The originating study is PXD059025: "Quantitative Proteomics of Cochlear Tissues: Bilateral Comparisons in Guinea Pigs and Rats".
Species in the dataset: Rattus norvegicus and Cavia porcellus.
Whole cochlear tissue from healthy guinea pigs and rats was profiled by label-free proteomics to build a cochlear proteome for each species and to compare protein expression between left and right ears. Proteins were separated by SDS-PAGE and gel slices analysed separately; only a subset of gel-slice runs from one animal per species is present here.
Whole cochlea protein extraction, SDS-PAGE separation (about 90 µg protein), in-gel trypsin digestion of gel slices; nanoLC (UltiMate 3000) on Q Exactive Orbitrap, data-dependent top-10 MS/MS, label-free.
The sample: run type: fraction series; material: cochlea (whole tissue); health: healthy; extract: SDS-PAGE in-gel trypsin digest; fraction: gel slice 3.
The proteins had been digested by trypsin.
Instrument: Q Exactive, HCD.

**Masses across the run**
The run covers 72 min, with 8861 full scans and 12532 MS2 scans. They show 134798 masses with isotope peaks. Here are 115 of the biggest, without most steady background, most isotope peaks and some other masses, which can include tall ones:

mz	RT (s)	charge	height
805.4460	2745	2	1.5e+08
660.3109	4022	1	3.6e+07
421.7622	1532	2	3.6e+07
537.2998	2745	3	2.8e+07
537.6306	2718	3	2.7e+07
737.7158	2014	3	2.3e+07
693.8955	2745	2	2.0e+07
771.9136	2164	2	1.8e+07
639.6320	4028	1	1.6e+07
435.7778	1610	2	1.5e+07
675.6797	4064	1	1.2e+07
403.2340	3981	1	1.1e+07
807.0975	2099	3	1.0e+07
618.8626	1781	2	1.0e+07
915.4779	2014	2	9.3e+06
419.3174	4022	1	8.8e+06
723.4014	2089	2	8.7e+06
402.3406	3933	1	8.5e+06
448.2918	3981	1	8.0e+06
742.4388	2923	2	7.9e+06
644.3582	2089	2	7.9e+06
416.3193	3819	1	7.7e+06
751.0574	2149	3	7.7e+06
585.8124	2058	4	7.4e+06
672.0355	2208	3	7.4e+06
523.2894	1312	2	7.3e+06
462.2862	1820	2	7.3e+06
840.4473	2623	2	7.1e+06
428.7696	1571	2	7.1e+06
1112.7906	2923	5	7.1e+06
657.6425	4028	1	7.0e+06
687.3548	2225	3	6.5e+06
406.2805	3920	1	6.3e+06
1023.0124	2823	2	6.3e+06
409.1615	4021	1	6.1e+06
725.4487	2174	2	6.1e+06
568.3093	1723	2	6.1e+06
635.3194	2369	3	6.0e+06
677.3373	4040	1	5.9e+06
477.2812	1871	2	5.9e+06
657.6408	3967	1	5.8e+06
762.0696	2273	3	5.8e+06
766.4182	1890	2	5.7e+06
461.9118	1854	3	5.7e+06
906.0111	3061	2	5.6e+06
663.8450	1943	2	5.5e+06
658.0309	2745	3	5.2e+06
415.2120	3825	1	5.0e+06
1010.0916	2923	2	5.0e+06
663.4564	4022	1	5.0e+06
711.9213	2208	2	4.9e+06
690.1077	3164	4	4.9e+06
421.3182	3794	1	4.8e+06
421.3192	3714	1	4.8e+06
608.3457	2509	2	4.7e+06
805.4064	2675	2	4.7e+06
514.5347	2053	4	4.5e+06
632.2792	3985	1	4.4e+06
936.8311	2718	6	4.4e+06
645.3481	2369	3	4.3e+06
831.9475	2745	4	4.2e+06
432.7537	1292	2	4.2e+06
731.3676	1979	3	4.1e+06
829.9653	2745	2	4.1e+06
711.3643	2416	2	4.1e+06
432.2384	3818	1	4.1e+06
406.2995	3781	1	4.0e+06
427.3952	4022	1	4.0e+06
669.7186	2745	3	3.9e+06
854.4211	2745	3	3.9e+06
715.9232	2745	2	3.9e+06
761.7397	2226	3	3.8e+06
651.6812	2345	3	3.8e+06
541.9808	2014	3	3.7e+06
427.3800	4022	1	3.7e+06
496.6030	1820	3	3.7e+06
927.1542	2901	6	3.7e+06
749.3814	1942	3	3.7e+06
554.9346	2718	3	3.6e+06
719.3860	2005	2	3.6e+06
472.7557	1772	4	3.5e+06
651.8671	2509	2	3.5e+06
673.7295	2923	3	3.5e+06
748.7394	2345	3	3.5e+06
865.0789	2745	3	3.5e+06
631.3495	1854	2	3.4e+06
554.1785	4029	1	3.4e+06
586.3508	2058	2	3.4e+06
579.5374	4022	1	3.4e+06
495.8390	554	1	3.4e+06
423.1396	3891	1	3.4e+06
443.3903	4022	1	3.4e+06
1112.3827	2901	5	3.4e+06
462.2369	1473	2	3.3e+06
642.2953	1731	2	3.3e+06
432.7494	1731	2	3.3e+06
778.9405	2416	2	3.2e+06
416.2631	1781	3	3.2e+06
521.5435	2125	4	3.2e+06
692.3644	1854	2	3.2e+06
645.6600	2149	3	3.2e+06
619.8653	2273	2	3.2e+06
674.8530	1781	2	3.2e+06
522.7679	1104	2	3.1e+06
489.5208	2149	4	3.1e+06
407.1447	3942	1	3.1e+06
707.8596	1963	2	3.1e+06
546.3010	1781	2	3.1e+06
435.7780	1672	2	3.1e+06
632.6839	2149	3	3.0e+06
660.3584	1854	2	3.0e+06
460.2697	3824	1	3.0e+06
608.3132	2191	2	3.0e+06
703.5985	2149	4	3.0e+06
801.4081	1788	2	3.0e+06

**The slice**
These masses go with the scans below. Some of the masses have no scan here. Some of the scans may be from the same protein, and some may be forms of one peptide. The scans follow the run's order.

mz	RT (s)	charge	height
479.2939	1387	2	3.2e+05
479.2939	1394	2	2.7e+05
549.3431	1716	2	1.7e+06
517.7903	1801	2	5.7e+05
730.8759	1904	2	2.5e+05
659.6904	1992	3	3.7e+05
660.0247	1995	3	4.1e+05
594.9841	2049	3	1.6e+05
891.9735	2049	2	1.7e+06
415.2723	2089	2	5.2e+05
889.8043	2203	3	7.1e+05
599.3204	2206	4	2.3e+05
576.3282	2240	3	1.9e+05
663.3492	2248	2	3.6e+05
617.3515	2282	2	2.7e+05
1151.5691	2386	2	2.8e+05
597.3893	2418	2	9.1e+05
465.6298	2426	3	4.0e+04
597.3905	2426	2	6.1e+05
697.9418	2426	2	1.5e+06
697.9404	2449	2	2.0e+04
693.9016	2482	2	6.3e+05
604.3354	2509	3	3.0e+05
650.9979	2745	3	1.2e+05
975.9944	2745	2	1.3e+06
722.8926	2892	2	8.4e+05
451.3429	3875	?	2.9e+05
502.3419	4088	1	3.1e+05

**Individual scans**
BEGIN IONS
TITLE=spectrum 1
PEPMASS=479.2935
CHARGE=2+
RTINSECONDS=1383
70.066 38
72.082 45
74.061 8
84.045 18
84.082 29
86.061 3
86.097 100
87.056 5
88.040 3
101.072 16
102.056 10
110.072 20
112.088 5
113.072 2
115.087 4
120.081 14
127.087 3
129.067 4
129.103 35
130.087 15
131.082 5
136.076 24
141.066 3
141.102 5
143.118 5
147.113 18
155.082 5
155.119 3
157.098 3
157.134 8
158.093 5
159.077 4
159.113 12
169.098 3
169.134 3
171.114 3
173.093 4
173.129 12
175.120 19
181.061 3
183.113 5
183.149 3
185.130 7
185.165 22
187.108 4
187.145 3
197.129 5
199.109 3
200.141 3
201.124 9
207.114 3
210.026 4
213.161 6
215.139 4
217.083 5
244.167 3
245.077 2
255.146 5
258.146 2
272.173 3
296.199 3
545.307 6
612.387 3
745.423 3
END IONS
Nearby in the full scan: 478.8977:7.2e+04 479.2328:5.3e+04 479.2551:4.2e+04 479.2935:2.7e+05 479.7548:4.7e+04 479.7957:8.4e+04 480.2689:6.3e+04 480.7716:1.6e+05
Call: LVTVTTAPR
P(correct): 95%
Peak annotations: 70.066 [imm. P], 72.082 [imm. V], 74.061 [imm. T], 86.097 [imm. L/I], 112.088 [imm. R-NH3], 158.093 [y1-NH3], 175.120 [y1], 185.165 [a2], 213.161 [b2], 255.146 [y2-NH3], 272.173 [y2], 296.199 [b3-H2O], 545.307 [y5], 745.423 [y7]

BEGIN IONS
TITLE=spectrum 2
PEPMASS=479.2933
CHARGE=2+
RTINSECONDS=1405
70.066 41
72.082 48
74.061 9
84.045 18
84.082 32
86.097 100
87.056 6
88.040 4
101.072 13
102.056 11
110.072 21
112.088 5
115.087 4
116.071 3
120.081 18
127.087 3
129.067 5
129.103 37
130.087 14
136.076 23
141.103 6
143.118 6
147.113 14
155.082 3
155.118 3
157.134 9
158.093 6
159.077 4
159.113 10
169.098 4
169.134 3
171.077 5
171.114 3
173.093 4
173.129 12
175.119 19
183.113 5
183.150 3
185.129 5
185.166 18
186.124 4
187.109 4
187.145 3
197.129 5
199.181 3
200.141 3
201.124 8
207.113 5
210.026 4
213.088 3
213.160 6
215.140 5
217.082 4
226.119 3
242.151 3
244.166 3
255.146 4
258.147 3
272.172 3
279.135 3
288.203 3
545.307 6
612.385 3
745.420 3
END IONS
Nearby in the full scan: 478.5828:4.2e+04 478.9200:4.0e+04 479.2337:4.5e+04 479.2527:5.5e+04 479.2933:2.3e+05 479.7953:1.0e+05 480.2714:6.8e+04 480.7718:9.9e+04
The same precursor as scan 1 and at about the same time. Shared peaks include that scan's b2, y1, y2, y5 and y7.
Call: LVTVTTAPR
P(correct): 90%
Peak annotations: 70.066 [imm. P], 72.082 [imm. V], 74.061 [imm. T], 86.097 [imm. L/I], 112.088 [imm. R-NH3], 158.093 [y1-NH3], 175.119 [y1], 185.166 [a2], 213.160 [b2], 255.146 [y2-NH3], 272.172 [y2], 545.307 [y5], 745.420 [y7]

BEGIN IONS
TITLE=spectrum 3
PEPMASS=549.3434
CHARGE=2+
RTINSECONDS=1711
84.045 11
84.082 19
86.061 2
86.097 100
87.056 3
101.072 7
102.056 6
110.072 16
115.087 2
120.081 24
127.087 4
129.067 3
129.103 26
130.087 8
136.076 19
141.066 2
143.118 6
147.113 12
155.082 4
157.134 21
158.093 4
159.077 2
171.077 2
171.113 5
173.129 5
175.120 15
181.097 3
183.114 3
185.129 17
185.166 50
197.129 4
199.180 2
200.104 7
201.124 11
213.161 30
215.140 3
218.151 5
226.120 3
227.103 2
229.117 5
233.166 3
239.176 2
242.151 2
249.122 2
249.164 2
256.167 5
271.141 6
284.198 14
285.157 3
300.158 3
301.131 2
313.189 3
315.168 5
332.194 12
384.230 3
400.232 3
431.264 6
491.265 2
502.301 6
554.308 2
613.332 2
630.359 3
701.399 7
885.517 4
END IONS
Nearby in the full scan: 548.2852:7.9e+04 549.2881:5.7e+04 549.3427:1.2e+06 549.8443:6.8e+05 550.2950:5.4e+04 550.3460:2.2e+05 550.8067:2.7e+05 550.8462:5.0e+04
Call: LVALAQAVNAK
P(correct): 99%
Peak annotations: 84.045 [imm. Q-NH3], 84.082 [imm. K-NH3], 86.097 [imm. L/I], 87.056 [imm. N], 101.072 [imm. Q], 129.103 [y1-H2O], 130.087 [y1-NH3], 143.118 [int. VA-CO], 147.113 [y1], 157.134 [int. AL-CO], 171.113 [int. VA], 185.129 [int. AL], 185.166 [a2], 200.104 [int. AQ], 201.124 [y2-NH3], 213.161 [b2], 218.151 [y2], 256.167 [int. ALA], 271.141 [int. AQA], 284.198 [b3], 285.157 [int. AVN], 313.189 [int. LAQ], 315.168 [y3-NH3], 332.194 [y3], 431.264 [y4], 502.301 [y5], 613.332 [y6-NH3], 630.359 [y6], 701.399 [y7], 885.517 [y9]

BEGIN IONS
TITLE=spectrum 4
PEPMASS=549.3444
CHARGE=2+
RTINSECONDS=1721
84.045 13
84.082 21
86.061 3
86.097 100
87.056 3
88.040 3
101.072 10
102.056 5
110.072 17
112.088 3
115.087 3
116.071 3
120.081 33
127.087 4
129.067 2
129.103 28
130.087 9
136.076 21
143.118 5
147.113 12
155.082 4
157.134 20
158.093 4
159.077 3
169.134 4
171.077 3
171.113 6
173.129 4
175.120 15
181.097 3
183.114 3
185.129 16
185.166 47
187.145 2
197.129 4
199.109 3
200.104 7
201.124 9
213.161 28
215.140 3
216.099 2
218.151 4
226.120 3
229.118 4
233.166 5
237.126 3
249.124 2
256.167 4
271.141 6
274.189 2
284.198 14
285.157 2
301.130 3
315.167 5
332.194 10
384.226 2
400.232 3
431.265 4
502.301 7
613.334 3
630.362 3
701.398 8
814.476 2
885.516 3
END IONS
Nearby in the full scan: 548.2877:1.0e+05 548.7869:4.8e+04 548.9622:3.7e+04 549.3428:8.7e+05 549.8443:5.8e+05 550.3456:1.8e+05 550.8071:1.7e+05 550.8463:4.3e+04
The same precursor as scan 3 and at about the same time. Shared peaks include that scan's y1, y2, y3, y4, y5, y6, y7 and y9.
Call: LVALAQAVNAK
P(correct): 99%
Peak annotations: 84.045 [imm. Q-NH3], 84.082 [imm. K-NH3], 86.097 [imm. L/I], 87.056 [imm. N], 101.072 [imm. Q], 129.103 [y1-H2O], 130.087 [y1-NH3], 143.118 [int. VA-CO], 147.113 [y1], 157.134 [int. AL-CO], 171.113 [int. VA], 185.129 [int. AL], 185.166 [a2], 200.104 [int. AQ], 201.124 [y2-NH3], 213.161 [b2], 218.151 [y2], 256.167 [int. ALA], 271.141 [int. AQA], 284.198 [b3], 285.157 [int. AVN], 315.167 [y3-NH3], 332.194 [y3], 384.226 [int. ALAQ], 431.265 [y4], 502.301 [y5], 613.334 [y6-NH3], 630.362 [y6], 701.398 [y7], 814.476 [y8], 885.516 [y9]

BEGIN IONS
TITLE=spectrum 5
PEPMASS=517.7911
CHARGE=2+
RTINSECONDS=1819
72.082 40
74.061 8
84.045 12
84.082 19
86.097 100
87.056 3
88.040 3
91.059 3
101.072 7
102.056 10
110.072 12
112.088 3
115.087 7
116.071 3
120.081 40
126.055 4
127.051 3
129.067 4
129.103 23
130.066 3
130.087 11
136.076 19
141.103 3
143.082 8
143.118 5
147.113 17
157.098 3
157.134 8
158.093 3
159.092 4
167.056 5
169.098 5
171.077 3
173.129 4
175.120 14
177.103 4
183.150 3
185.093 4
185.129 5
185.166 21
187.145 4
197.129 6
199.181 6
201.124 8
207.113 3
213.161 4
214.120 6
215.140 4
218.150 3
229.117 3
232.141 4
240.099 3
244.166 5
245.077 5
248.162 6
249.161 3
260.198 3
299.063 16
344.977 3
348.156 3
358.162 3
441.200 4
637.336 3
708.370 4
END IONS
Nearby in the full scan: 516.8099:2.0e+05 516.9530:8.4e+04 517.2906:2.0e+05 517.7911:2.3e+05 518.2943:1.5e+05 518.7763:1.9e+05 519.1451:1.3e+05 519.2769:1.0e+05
Call: AAALAYLEGR
P(correct): 45%
Peak annotations: 84.045 [imm. E-H2O], 86.097 [imm. L/I], 102.056 [imm. E], 112.088 [imm. R-NH3], 115.087 [a2], 136.076 [imm. Y], 143.082 [b2], 158.093 [y1-NH3], 175.120 [y1], 214.120 [b3], 232.141 [y2], 637.336 [y5], 708.370 [y6]

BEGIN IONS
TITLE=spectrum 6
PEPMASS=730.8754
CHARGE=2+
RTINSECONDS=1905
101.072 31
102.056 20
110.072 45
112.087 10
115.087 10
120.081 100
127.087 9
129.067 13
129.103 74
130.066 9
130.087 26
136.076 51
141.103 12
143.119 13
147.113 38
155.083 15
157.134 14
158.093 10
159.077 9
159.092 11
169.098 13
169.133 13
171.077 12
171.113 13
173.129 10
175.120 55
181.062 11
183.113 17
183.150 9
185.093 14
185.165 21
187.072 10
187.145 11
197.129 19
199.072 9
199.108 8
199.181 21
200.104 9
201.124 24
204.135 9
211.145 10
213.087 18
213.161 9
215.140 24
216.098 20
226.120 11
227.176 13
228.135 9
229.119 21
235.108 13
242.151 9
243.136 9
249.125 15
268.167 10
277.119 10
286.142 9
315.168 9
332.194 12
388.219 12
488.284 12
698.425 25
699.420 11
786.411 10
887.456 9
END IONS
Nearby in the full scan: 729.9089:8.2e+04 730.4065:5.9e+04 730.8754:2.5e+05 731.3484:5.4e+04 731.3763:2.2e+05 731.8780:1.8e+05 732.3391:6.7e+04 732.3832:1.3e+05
Call: IDFEEEPLGVNAK
P(correct): 90%
Peak annotations: 102.056 [imm. E], 120.081 [imm. F], 129.103 [y1-H2O], 130.087 [y1-NH3], 147.113 [y1], 201.124 [a2], 229.119 [b2], 268.167 [int. PLG], 315.168 [y3-NH3], 332.194 [y3], 488.284 [y5], 698.425 [y7]

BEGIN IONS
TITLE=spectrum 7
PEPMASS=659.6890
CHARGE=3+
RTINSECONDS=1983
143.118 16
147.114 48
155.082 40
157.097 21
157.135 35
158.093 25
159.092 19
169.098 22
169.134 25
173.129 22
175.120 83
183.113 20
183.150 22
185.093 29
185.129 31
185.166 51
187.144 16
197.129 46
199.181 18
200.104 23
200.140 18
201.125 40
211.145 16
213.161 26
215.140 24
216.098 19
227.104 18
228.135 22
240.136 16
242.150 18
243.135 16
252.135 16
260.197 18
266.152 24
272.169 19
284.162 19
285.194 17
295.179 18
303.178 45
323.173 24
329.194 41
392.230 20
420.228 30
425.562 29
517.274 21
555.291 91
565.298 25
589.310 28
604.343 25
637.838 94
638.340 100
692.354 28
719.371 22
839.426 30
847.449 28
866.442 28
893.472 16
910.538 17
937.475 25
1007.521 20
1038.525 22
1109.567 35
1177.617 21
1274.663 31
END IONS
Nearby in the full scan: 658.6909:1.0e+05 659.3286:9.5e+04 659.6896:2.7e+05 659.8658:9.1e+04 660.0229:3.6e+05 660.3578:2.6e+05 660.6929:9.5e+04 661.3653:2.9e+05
Call: SPVPPGPAPPLQFHPEGPR
P(correct): 99%
Peak annotations: 157.097 [a2], 158.093 [y1-NH3], 175.120 [y1], 185.093 [b2], 252.135 [int. PPG], 266.152 [b3-H2O], 272.169 [y2], 284.162 [b3], 323.173 [int. PGPA], 329.194 [y3], 420.228 [int. PPGPA], 517.274 [b6-H2O], 555.291 [y5], 565.298 [y16^3], 589.310 [y10^2], 637.838 [y11^2], 638.340 [y11^2 M+1], 692.354 [y6], 839.426 [y7], 847.449 [y16^2], 1177.617 [y10], 1274.663 [y11]

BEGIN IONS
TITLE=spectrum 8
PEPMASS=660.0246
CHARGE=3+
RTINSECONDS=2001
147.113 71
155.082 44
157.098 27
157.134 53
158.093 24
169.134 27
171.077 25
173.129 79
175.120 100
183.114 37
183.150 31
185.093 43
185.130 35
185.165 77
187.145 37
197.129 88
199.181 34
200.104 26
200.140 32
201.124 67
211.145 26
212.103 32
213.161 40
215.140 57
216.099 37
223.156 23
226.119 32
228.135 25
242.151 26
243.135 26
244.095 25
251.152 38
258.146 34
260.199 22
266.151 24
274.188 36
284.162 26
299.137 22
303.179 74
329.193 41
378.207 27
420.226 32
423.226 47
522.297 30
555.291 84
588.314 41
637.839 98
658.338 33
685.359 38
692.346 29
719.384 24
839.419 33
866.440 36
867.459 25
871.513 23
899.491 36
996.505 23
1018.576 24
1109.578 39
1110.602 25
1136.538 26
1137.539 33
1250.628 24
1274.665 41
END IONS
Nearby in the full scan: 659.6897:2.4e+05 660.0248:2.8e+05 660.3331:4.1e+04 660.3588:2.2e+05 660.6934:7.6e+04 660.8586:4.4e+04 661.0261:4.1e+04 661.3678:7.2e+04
Call: SPVPPGPAPPLQFHPEGPR via the M+1 peak
P(correct): 90%
Peak annotations: 157.098 [a2], 158.093 [y1-NH3], 175.120 [y1], 185.093 [b2], 226.119 [int. GPA], 266.151 [b3-H2O], 284.162 [b3], 329.193 [y3], 420.226 [int. PPGPA], 555.291 [y5], 637.839 [y11^2], 692.346 [y6], 839.419 [y7], 1274.665 [y11]

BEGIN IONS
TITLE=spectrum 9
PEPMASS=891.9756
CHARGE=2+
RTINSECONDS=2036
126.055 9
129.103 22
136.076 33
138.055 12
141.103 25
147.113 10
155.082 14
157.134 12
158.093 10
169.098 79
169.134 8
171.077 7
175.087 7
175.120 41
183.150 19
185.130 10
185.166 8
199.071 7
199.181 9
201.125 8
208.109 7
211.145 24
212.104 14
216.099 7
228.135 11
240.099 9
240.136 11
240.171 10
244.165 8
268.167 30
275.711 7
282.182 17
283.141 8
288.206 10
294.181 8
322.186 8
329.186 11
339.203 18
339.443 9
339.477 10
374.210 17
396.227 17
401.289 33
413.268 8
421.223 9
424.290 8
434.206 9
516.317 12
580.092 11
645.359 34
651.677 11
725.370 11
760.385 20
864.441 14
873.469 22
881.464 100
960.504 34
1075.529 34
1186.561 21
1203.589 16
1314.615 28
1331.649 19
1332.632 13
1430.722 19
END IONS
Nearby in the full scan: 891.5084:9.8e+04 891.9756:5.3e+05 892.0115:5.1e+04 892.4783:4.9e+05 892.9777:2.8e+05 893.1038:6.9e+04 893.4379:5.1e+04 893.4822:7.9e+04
Call: ALPAVQQDSLDEDLIR
P(correct): 99%
Peak annotations: 157.134 [a2], 158.093 [y1-NH3], 175.120 [y1], 185.130 [b2], 268.167 [int. PAV], 282.182 [b3], 288.206 [y2], 396.227 [int. PAVQ], 401.289 [y3], 516.317 [y4], 645.359 [y5], 760.385 [y6], 873.469 [y7], 960.504 [y8], 1075.529 [y9], 1186.561 [y10-NH3], 1203.589 [y10], 1314.615 [y11-NH3], 1331.649 [y11], 1430.722 [y12]

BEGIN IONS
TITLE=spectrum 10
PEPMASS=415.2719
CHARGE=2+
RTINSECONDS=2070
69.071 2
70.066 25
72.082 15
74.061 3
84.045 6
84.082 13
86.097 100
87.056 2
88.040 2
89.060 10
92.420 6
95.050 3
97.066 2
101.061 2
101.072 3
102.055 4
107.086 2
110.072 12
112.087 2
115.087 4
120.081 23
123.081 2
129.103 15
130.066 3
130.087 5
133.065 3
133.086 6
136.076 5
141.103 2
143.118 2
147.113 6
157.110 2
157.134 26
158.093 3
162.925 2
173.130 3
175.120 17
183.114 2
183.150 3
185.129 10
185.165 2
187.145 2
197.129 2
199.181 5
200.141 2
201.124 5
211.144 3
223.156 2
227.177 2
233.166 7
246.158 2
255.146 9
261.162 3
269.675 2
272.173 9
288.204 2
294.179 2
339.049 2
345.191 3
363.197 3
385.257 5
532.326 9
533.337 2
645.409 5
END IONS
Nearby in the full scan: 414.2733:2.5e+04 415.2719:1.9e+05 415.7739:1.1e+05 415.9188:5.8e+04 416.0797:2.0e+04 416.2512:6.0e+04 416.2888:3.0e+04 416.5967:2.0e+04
Call: ALLFIPR
P(correct): 80%
Peak annotations: 70.066 [imm. P], 86.097 [imm. L/I], 112.087 [imm. R-NH3], 120.081 [imm. F], 157.110 [y1-H2O], 157.134 [a2], 158.093 [y1-NH3], 175.120 [y1], 183.150 [int. IP-CO], 185.129 [b2], 199.181 [int. LL-CO], 211.144 [int. IP], 227.177 [int. LL], 233.166 [int. LF-CO], 255.146 [y2-NH3], 261.162 [int. LF], 272.173 [y2], 385.257 [y3], 532.326 [y4], 645.409 [y5]

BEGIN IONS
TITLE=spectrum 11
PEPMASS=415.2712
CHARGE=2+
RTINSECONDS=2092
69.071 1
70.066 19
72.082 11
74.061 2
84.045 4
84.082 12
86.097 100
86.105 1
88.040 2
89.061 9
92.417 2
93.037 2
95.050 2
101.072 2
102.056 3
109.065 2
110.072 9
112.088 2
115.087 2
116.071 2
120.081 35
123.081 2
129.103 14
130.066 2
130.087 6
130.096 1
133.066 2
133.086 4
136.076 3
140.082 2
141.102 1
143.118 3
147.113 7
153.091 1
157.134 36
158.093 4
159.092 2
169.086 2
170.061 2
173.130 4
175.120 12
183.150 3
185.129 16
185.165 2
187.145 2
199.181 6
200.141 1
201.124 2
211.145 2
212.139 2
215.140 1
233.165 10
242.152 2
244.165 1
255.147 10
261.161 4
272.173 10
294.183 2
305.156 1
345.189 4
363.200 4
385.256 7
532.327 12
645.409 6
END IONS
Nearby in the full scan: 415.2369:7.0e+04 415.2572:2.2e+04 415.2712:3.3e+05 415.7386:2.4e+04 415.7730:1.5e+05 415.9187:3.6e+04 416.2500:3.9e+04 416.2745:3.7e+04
Call: ALLFIPR
P(correct): 80%
Peak annotations: 70.066 [imm. P], 86.097 [imm. L/I], 112.088 [imm. R-NH3], 120.081 [imm. F], 157.134 [a2], 158.093 [y1-NH3], 175.120 [y1], 183.150 [int. IP-CO], 185.129 [b2], 211.145 [int. IP], 233.165 [int. LF-CO], 255.147 [y2-NH3], 261.161 [int. LF], 272.173 [y2], 385.256 [y3], 532.327 [y4], 645.409 [y5]

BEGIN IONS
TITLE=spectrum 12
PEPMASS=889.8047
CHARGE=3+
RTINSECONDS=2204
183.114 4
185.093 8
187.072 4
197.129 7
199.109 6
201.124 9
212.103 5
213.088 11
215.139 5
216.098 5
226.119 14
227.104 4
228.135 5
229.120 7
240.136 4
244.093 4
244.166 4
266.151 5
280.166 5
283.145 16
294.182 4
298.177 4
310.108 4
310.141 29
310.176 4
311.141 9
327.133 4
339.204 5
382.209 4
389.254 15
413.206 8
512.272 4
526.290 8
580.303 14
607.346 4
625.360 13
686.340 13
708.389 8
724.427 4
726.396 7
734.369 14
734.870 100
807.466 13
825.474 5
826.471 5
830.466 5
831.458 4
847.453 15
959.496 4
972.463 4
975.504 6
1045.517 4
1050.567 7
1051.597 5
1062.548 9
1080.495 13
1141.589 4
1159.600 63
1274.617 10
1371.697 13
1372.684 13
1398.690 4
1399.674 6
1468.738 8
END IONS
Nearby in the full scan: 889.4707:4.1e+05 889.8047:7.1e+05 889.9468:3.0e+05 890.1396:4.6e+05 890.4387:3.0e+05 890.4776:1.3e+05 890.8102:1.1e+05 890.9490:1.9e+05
Call: unknown
A peptide near this m/z would explain some peaks: FYPPDPSQLTEDITR, charge 2, m/z 889.94; its peaks: 311.141 [b2], 389.254 [y3], 734.369 [y6], 847.453 [y7], 975.504 [y8], 1062.548 [y9], 1159.600 [y10], 1274.617 [y11]

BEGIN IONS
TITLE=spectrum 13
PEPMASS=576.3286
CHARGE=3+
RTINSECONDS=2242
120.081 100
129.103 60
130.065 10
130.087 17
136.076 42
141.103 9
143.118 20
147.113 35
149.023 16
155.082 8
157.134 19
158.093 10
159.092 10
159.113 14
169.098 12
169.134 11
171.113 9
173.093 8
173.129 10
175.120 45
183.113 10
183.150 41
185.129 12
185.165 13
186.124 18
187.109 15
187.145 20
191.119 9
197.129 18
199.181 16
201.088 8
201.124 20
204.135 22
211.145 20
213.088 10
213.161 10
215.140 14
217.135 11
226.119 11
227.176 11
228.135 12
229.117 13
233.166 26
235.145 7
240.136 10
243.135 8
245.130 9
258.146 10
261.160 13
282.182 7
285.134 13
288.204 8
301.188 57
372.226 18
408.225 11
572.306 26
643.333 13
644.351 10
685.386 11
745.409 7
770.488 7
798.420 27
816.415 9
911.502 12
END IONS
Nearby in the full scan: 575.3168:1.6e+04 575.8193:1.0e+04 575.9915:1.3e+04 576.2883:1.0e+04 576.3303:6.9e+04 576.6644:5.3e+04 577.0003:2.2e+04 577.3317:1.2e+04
Call: LFVFHTSLPIAEAPGK
P(correct): 99%
Peak annotations: 120.081 [imm. F], 129.103 [y1-H2O], 130.087 [y1-NH3], 147.113 [y1], 186.124 [y2-H2O], 187.109 [y2-NH3], 204.135 [y2], 226.119 [int. APG], 233.166 [a2], 261.160 [b2], 282.182 [int. PIA], 301.188 [y3], 372.226 [y4], 572.306 [y6], 644.351 [b5], 685.386 [y7], 745.409 [b6]

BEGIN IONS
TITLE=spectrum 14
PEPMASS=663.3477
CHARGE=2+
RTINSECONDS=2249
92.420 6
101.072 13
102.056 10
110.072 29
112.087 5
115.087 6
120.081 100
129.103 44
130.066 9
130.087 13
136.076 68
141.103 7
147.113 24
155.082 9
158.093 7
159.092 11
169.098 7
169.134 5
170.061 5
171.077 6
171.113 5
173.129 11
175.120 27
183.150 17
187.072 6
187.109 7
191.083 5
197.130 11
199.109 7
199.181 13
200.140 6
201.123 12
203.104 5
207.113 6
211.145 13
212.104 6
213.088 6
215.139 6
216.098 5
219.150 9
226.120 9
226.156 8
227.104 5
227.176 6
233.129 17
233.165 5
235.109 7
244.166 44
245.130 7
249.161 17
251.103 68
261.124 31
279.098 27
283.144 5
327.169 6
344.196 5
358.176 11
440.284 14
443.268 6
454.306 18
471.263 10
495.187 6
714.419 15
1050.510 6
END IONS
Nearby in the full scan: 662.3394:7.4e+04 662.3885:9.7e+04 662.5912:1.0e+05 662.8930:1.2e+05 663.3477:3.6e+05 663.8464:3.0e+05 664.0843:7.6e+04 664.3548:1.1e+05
Call: DYFSVPYPLPK
P(correct): 85%
Peak annotations: 120.081 [imm. F], 129.103 [y1-H2O], 130.087 [y1-NH3], 136.076 [imm. Y], 147.113 [y1], 169.098 [int. SV-H2O], 169.134 [int. VP-CO], 183.150 [int. PL-CO], 187.109 [int. SV], 197.130 [int. VP], 207.113 [int. FS-CO], 211.145 [int. PL], 226.156 [y2-H2O], 233.129 [int. PY-CO], 235.109 [int. FS], 244.166 [y2], 251.103 [a2], 261.124 [int. PY], 279.098 [b2], 358.176 [int. PYP], 454.306 [y4], 471.263 [int. PYPL], 495.187 [b4-H2O], 714.419 [y6]

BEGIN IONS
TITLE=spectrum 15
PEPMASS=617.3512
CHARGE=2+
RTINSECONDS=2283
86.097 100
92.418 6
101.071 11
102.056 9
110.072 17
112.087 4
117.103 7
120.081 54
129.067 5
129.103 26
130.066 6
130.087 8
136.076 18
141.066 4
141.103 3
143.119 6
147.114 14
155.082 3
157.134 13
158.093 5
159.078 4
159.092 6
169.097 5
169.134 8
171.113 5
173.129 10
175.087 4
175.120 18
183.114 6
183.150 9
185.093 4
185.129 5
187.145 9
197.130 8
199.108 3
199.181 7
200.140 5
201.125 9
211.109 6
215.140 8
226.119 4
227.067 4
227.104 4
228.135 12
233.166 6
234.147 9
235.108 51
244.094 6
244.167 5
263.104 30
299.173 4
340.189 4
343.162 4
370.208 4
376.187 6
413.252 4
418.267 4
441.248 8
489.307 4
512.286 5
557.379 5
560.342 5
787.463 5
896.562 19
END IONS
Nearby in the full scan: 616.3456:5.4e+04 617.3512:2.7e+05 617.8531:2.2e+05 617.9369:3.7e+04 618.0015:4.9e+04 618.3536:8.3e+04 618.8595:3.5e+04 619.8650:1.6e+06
Call: unidentified

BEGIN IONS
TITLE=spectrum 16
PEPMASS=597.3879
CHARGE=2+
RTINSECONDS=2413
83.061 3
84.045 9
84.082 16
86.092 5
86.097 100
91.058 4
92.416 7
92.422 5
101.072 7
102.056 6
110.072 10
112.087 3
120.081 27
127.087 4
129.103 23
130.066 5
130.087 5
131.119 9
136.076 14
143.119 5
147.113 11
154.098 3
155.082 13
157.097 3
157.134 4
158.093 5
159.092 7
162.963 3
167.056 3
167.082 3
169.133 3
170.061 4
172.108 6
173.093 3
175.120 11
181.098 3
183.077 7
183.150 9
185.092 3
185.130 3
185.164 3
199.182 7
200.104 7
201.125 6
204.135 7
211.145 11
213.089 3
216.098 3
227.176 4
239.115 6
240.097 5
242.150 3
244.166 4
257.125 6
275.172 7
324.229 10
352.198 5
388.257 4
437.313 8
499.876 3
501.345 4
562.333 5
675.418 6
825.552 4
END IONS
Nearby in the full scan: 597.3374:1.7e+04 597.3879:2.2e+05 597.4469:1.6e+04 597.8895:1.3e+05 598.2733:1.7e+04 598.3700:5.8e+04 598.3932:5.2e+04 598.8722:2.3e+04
Call: QAGLPLIILAGK
P(correct): 99%
Peak annotations: 84.045 [imm. Q-NH3], 84.082 [imm. K-NH3], 86.097 [imm. L/I], 101.072 [a1], 129.103 [y1-H2O], 130.087 [y1-NH3], 147.113 [y1], 172.108 [a2], 183.077 [b2-NH3], 200.104 [b2], 204.135 [y2], 239.115 [b3-H2O], 240.097 [b3-NH3], 242.150 [int. AGL], 257.125 [b3], 275.172 [y3], 324.229 [int. LPL], 352.198 [b4-H2O], 388.257 [y4], 437.313 [int. LPLI], 501.345 [y5], 562.333 [b6-H2O], 675.418 [b7-H2O]

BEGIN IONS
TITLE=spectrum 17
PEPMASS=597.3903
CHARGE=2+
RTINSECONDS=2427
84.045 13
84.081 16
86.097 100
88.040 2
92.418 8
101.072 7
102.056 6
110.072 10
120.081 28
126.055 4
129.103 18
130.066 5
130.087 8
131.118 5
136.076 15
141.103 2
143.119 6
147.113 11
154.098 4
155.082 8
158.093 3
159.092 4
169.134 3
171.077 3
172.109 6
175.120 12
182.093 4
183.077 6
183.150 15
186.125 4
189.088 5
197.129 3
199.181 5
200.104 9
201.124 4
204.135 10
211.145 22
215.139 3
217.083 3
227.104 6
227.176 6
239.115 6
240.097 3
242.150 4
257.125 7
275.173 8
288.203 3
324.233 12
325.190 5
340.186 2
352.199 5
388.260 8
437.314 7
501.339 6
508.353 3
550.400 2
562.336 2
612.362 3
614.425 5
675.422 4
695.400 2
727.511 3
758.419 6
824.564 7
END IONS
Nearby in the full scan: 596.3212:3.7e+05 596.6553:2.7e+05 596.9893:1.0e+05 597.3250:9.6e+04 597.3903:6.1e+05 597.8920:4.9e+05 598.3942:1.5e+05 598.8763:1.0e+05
The same precursor as scan 16 and at about the same time. Shared peaks include scan 16's b2, b3, y1, y2, y3, y4 and y5.
Call: QAGLPLIILAGK
P(correct): 99%
Peak annotations: 84.045 [imm. Q-NH3], 84.081 [imm. K-NH3], 86.097 [imm. L/I], 101.072 [a1], 129.103 [y1-H2O], 130.087 [y1-NH3], 147.113 [y1], 172.109 [a2], 182.093 [b2-H2O], 183.077 [b2-NH3], 183.150 [int. LP-CO], 186.125 [y2-H2O], 199.181 [int. LI-CO], 200.104 [b2], 204.135 [y2], 211.145 [int. LP], 227.176 [int. LI], 239.115 [b3-H2O], 240.097 [b3-NH3], 242.150 [int. AGL], 257.125 [b3], 275.173 [y3], 352.199 [b4-H2O], 388.260 [y4], 437.314 [int. LPLI], 501.339 [y5], 550.400 [int. PLIIL], 562.336 [b6-H2O], 614.425 [y6], 675.422 [b7-H2O], 727.511 [y7], 824.564 [y8]

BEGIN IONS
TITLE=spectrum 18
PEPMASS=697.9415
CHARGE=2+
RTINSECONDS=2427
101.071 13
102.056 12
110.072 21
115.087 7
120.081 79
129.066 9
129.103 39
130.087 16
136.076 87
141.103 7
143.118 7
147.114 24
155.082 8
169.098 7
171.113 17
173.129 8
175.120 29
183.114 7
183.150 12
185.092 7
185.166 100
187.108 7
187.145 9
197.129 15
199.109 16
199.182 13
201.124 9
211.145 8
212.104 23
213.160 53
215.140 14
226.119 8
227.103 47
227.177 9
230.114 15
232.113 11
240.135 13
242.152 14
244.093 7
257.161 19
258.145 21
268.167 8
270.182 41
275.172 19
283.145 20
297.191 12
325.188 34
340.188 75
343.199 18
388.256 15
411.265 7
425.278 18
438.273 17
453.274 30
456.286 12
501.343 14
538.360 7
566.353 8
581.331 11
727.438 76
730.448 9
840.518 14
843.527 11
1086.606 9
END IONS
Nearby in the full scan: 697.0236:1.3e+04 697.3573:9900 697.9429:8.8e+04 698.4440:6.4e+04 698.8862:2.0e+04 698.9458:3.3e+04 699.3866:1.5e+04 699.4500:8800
Call: VLGATLLPELIQK
P(correct): 99%
Peak annotations: 101.071 [imm. Q], 102.056 [imm. E], 129.103 [y1-H2O], 130.087 [y1-NH3], 147.114 [y1], 185.166 [a2], 212.104 [int. GAT-H2O], 213.160 [b2], 230.114 [int. GAT], 242.152 [int. LGA], 257.161 [y2-H2O], 258.145 [y2-NH3], 270.182 [b3], 275.172 [y2], 340.188 [int. LPE], 343.199 [int. LGAT], 388.256 [y3], 425.278 [int. TLLP], 453.274 [int. LLPE], 501.343 [y4], 581.331 [int. PELIQ], 727.438 [y6], 840.518 [y7]

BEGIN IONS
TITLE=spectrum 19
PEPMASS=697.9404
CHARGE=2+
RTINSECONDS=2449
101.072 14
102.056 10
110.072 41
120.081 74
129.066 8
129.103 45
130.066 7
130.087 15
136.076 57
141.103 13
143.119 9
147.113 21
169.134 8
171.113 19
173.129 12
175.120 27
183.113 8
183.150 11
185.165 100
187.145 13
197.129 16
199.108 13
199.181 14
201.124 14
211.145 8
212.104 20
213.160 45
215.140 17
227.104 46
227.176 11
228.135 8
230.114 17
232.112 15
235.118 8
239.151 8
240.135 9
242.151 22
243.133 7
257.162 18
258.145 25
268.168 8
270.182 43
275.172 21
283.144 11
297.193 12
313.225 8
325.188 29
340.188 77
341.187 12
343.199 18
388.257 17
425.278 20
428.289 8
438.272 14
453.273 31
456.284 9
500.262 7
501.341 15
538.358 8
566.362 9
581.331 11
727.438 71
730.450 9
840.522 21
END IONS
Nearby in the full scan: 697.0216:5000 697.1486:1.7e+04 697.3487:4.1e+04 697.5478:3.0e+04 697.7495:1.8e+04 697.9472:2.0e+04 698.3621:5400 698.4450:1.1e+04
Same precursor as scan 18 and at about the same time. The peaks in common include that scan's b2, b3, y1, y2, y3, y4, y6 and y7.
Call: VLGATLLPELIQK
P(correct): 99%
Peak annotations: 101.072 [imm. Q], 102.056 [imm. E], 129.103 [y1-H2O], 130.087 [y1-NH3], 147.113 [y1], 185.165 [a2], 212.104 [int. GAT-H2O], 213.160 [b2], 230.114 [int. GAT], 242.151 [int. LGA], 257.162 [y2-H2O], 258.145 [y2-NH3], 270.182 [b3], 275.172 [y2], 340.188 [int. LPE], 343.199 [int. LGAT], 388.257 [y3], 425.278 [int. TLLP], 453.273 [int. LLPE], 501.341 [y4], 581.331 [int. PELIQ], 727.438 [y6], 840.522 [y7]

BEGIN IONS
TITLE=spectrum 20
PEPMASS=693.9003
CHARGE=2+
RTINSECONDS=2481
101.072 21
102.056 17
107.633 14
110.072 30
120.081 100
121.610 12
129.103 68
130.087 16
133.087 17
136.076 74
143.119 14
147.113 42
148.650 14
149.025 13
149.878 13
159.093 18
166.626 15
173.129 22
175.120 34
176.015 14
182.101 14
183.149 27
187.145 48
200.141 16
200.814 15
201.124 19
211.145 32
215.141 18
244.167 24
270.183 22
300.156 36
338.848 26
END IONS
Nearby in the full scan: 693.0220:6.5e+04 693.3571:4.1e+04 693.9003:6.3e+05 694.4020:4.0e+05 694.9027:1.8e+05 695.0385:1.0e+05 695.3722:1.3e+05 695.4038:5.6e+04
Call: no peptide assigned

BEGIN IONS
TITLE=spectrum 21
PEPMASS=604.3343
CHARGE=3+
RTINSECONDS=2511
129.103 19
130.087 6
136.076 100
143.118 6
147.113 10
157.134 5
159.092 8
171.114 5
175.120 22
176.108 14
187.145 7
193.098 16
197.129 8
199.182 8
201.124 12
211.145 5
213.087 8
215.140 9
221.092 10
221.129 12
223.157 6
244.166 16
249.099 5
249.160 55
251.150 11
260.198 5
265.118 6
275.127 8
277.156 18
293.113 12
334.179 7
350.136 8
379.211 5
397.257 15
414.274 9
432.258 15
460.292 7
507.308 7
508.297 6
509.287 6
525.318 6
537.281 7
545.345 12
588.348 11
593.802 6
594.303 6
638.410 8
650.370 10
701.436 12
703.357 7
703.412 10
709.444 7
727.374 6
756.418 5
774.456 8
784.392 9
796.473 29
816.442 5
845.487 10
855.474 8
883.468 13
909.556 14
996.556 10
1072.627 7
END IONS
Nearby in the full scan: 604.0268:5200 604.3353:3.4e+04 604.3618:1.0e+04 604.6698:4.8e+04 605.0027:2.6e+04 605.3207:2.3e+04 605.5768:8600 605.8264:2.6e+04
Call: LYLGYEYLSAIQHLK
P(correct): 99%
Peak annotations: 129.103 [y1-H2O], 130.087 [y1-NH3], 136.076 [imm. Y], 147.113 [y1], 249.160 [a2], 260.198 [y2], 277.156 [b2], 334.179 [int. YLG], 350.136 [int. GYE], 379.211 [int. IQH], 397.257 [y3], 507.308 [y4-H2O], 508.297 [y4-NH3], 525.318 [y4], 638.410 [y5], 709.444 [y6], 796.473 [y7], 909.556 [y8], 1072.627 [y9]

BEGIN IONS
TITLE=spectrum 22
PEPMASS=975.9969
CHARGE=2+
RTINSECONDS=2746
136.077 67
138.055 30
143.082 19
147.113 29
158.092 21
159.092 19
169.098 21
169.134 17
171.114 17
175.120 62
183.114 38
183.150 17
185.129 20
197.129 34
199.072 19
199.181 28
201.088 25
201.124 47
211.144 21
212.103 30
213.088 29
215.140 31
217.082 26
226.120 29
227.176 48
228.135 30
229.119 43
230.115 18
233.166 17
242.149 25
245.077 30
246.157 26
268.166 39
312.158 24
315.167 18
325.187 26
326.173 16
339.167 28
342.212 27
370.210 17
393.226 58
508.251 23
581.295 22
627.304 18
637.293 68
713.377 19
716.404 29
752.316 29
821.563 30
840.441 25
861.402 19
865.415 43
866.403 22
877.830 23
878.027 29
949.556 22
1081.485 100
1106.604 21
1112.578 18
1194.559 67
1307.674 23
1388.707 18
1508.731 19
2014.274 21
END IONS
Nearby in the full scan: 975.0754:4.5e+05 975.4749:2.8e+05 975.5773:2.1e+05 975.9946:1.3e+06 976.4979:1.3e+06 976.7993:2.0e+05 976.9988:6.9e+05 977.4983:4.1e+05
Call: IDLTSNLISEIDEDAFR
P(correct): 99%
Peak annotations: 158.092 [y1-NH3], 175.120 [y1], 201.124 [a2], 229.119 [b2], 315.167 [int. SNL], 393.226 [y3], 508.251 [y4], 627.304 [b6-NH3], 637.293 [y5], 752.316 [y6], 865.415 [y7], 1081.485 [y9], 1194.559 [y10], 1508.731 [y13]

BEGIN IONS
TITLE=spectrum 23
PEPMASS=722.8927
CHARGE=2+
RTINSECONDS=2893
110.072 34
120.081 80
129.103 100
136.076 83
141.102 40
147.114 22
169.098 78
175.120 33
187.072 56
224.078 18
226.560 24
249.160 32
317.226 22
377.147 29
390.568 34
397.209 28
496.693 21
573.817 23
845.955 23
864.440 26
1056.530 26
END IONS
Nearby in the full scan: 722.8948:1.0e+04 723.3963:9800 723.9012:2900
Call: not identified

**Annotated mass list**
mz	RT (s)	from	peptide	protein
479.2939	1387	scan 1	LVTVTTAPR	AOC3
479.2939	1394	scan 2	LVTVTTAPR	AOC3
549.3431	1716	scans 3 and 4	LVALAQAVNAK	UBA1
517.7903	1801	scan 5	AAALAYLEGR (only a guess)	AOC3, if the peptide is right
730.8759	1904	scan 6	IDFEEEPLGVNAK	ACO1
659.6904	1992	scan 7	SPVPPGPAPPLQFHPEGPR	AOC3
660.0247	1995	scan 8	SPVPPGPAPPLQFHPEGPR via the M+1 peak	AOC3
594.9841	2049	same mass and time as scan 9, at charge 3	ALPAVQQDSLDEDLIR	UBA1
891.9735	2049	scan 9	ALPAVQQDSLDEDLIR	UBA1
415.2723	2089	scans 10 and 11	ALLFIPR (uncertain)	Hsp90ab1, if the peptide is right
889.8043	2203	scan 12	unassigned	-
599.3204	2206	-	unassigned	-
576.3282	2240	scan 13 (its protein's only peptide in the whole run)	LFVFHTSLPIAEAPGK	Sec24c (rests on one peptide)
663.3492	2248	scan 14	DYFSVPYPLPK	NPEPPS
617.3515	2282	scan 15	unassigned	-
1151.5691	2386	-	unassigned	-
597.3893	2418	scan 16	QAGLPLIILAGK	ACO1
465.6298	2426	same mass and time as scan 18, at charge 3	VLGATLLPELIQK	NPEPPS
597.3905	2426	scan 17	QAGLPLIILAGK	ACO1
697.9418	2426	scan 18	VLGATLLPELIQK	NPEPPS
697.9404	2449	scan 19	VLGATLLPELIQK	NPEPPS
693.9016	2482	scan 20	unassigned	-
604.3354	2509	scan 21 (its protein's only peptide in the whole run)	LYLGYEYLSAIQHLK	Transferrin-like domain-containing protein (A0A286XED8) (rests on one peptide)
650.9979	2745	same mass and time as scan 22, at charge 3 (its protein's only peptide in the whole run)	IDLTSNLISEIDEDAFR	EPYC (rests on one peptide)
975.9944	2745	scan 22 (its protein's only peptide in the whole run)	IDLTSNLISEIDEDAFR	EPYC (rests on one peptide)
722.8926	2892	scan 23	unassigned	-
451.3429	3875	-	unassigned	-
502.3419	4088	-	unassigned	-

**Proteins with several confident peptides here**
- Scans 1, 2, 7 and 8: 2 peptides of Amine oxidase (AOC3, H0VLQ1). These scans cover residues 208-216 and 304-322 of its 787 residues. Scan 5 may belong here too.
- Scans 3, 4 and 9: 2 peptides of Ubiquitin-like modifier-activating enzyme 1 (UBA1, H0UZR6). These scans cover residues 358-384 of its 1058 residues.
- Scans 6, 16 and 17: 2 peptides of Cytoplasmic aconitate hydratase (ACO1, H0V1M9). These scans cover residues 568-580 and 761-772 of its 889 residues.
- Scans 14, 18 and 19: 2 peptides of Aminopeptidase (NPEPPS, H0V823). These scans cover residues 233-243 and 721-733 of its 859 residues.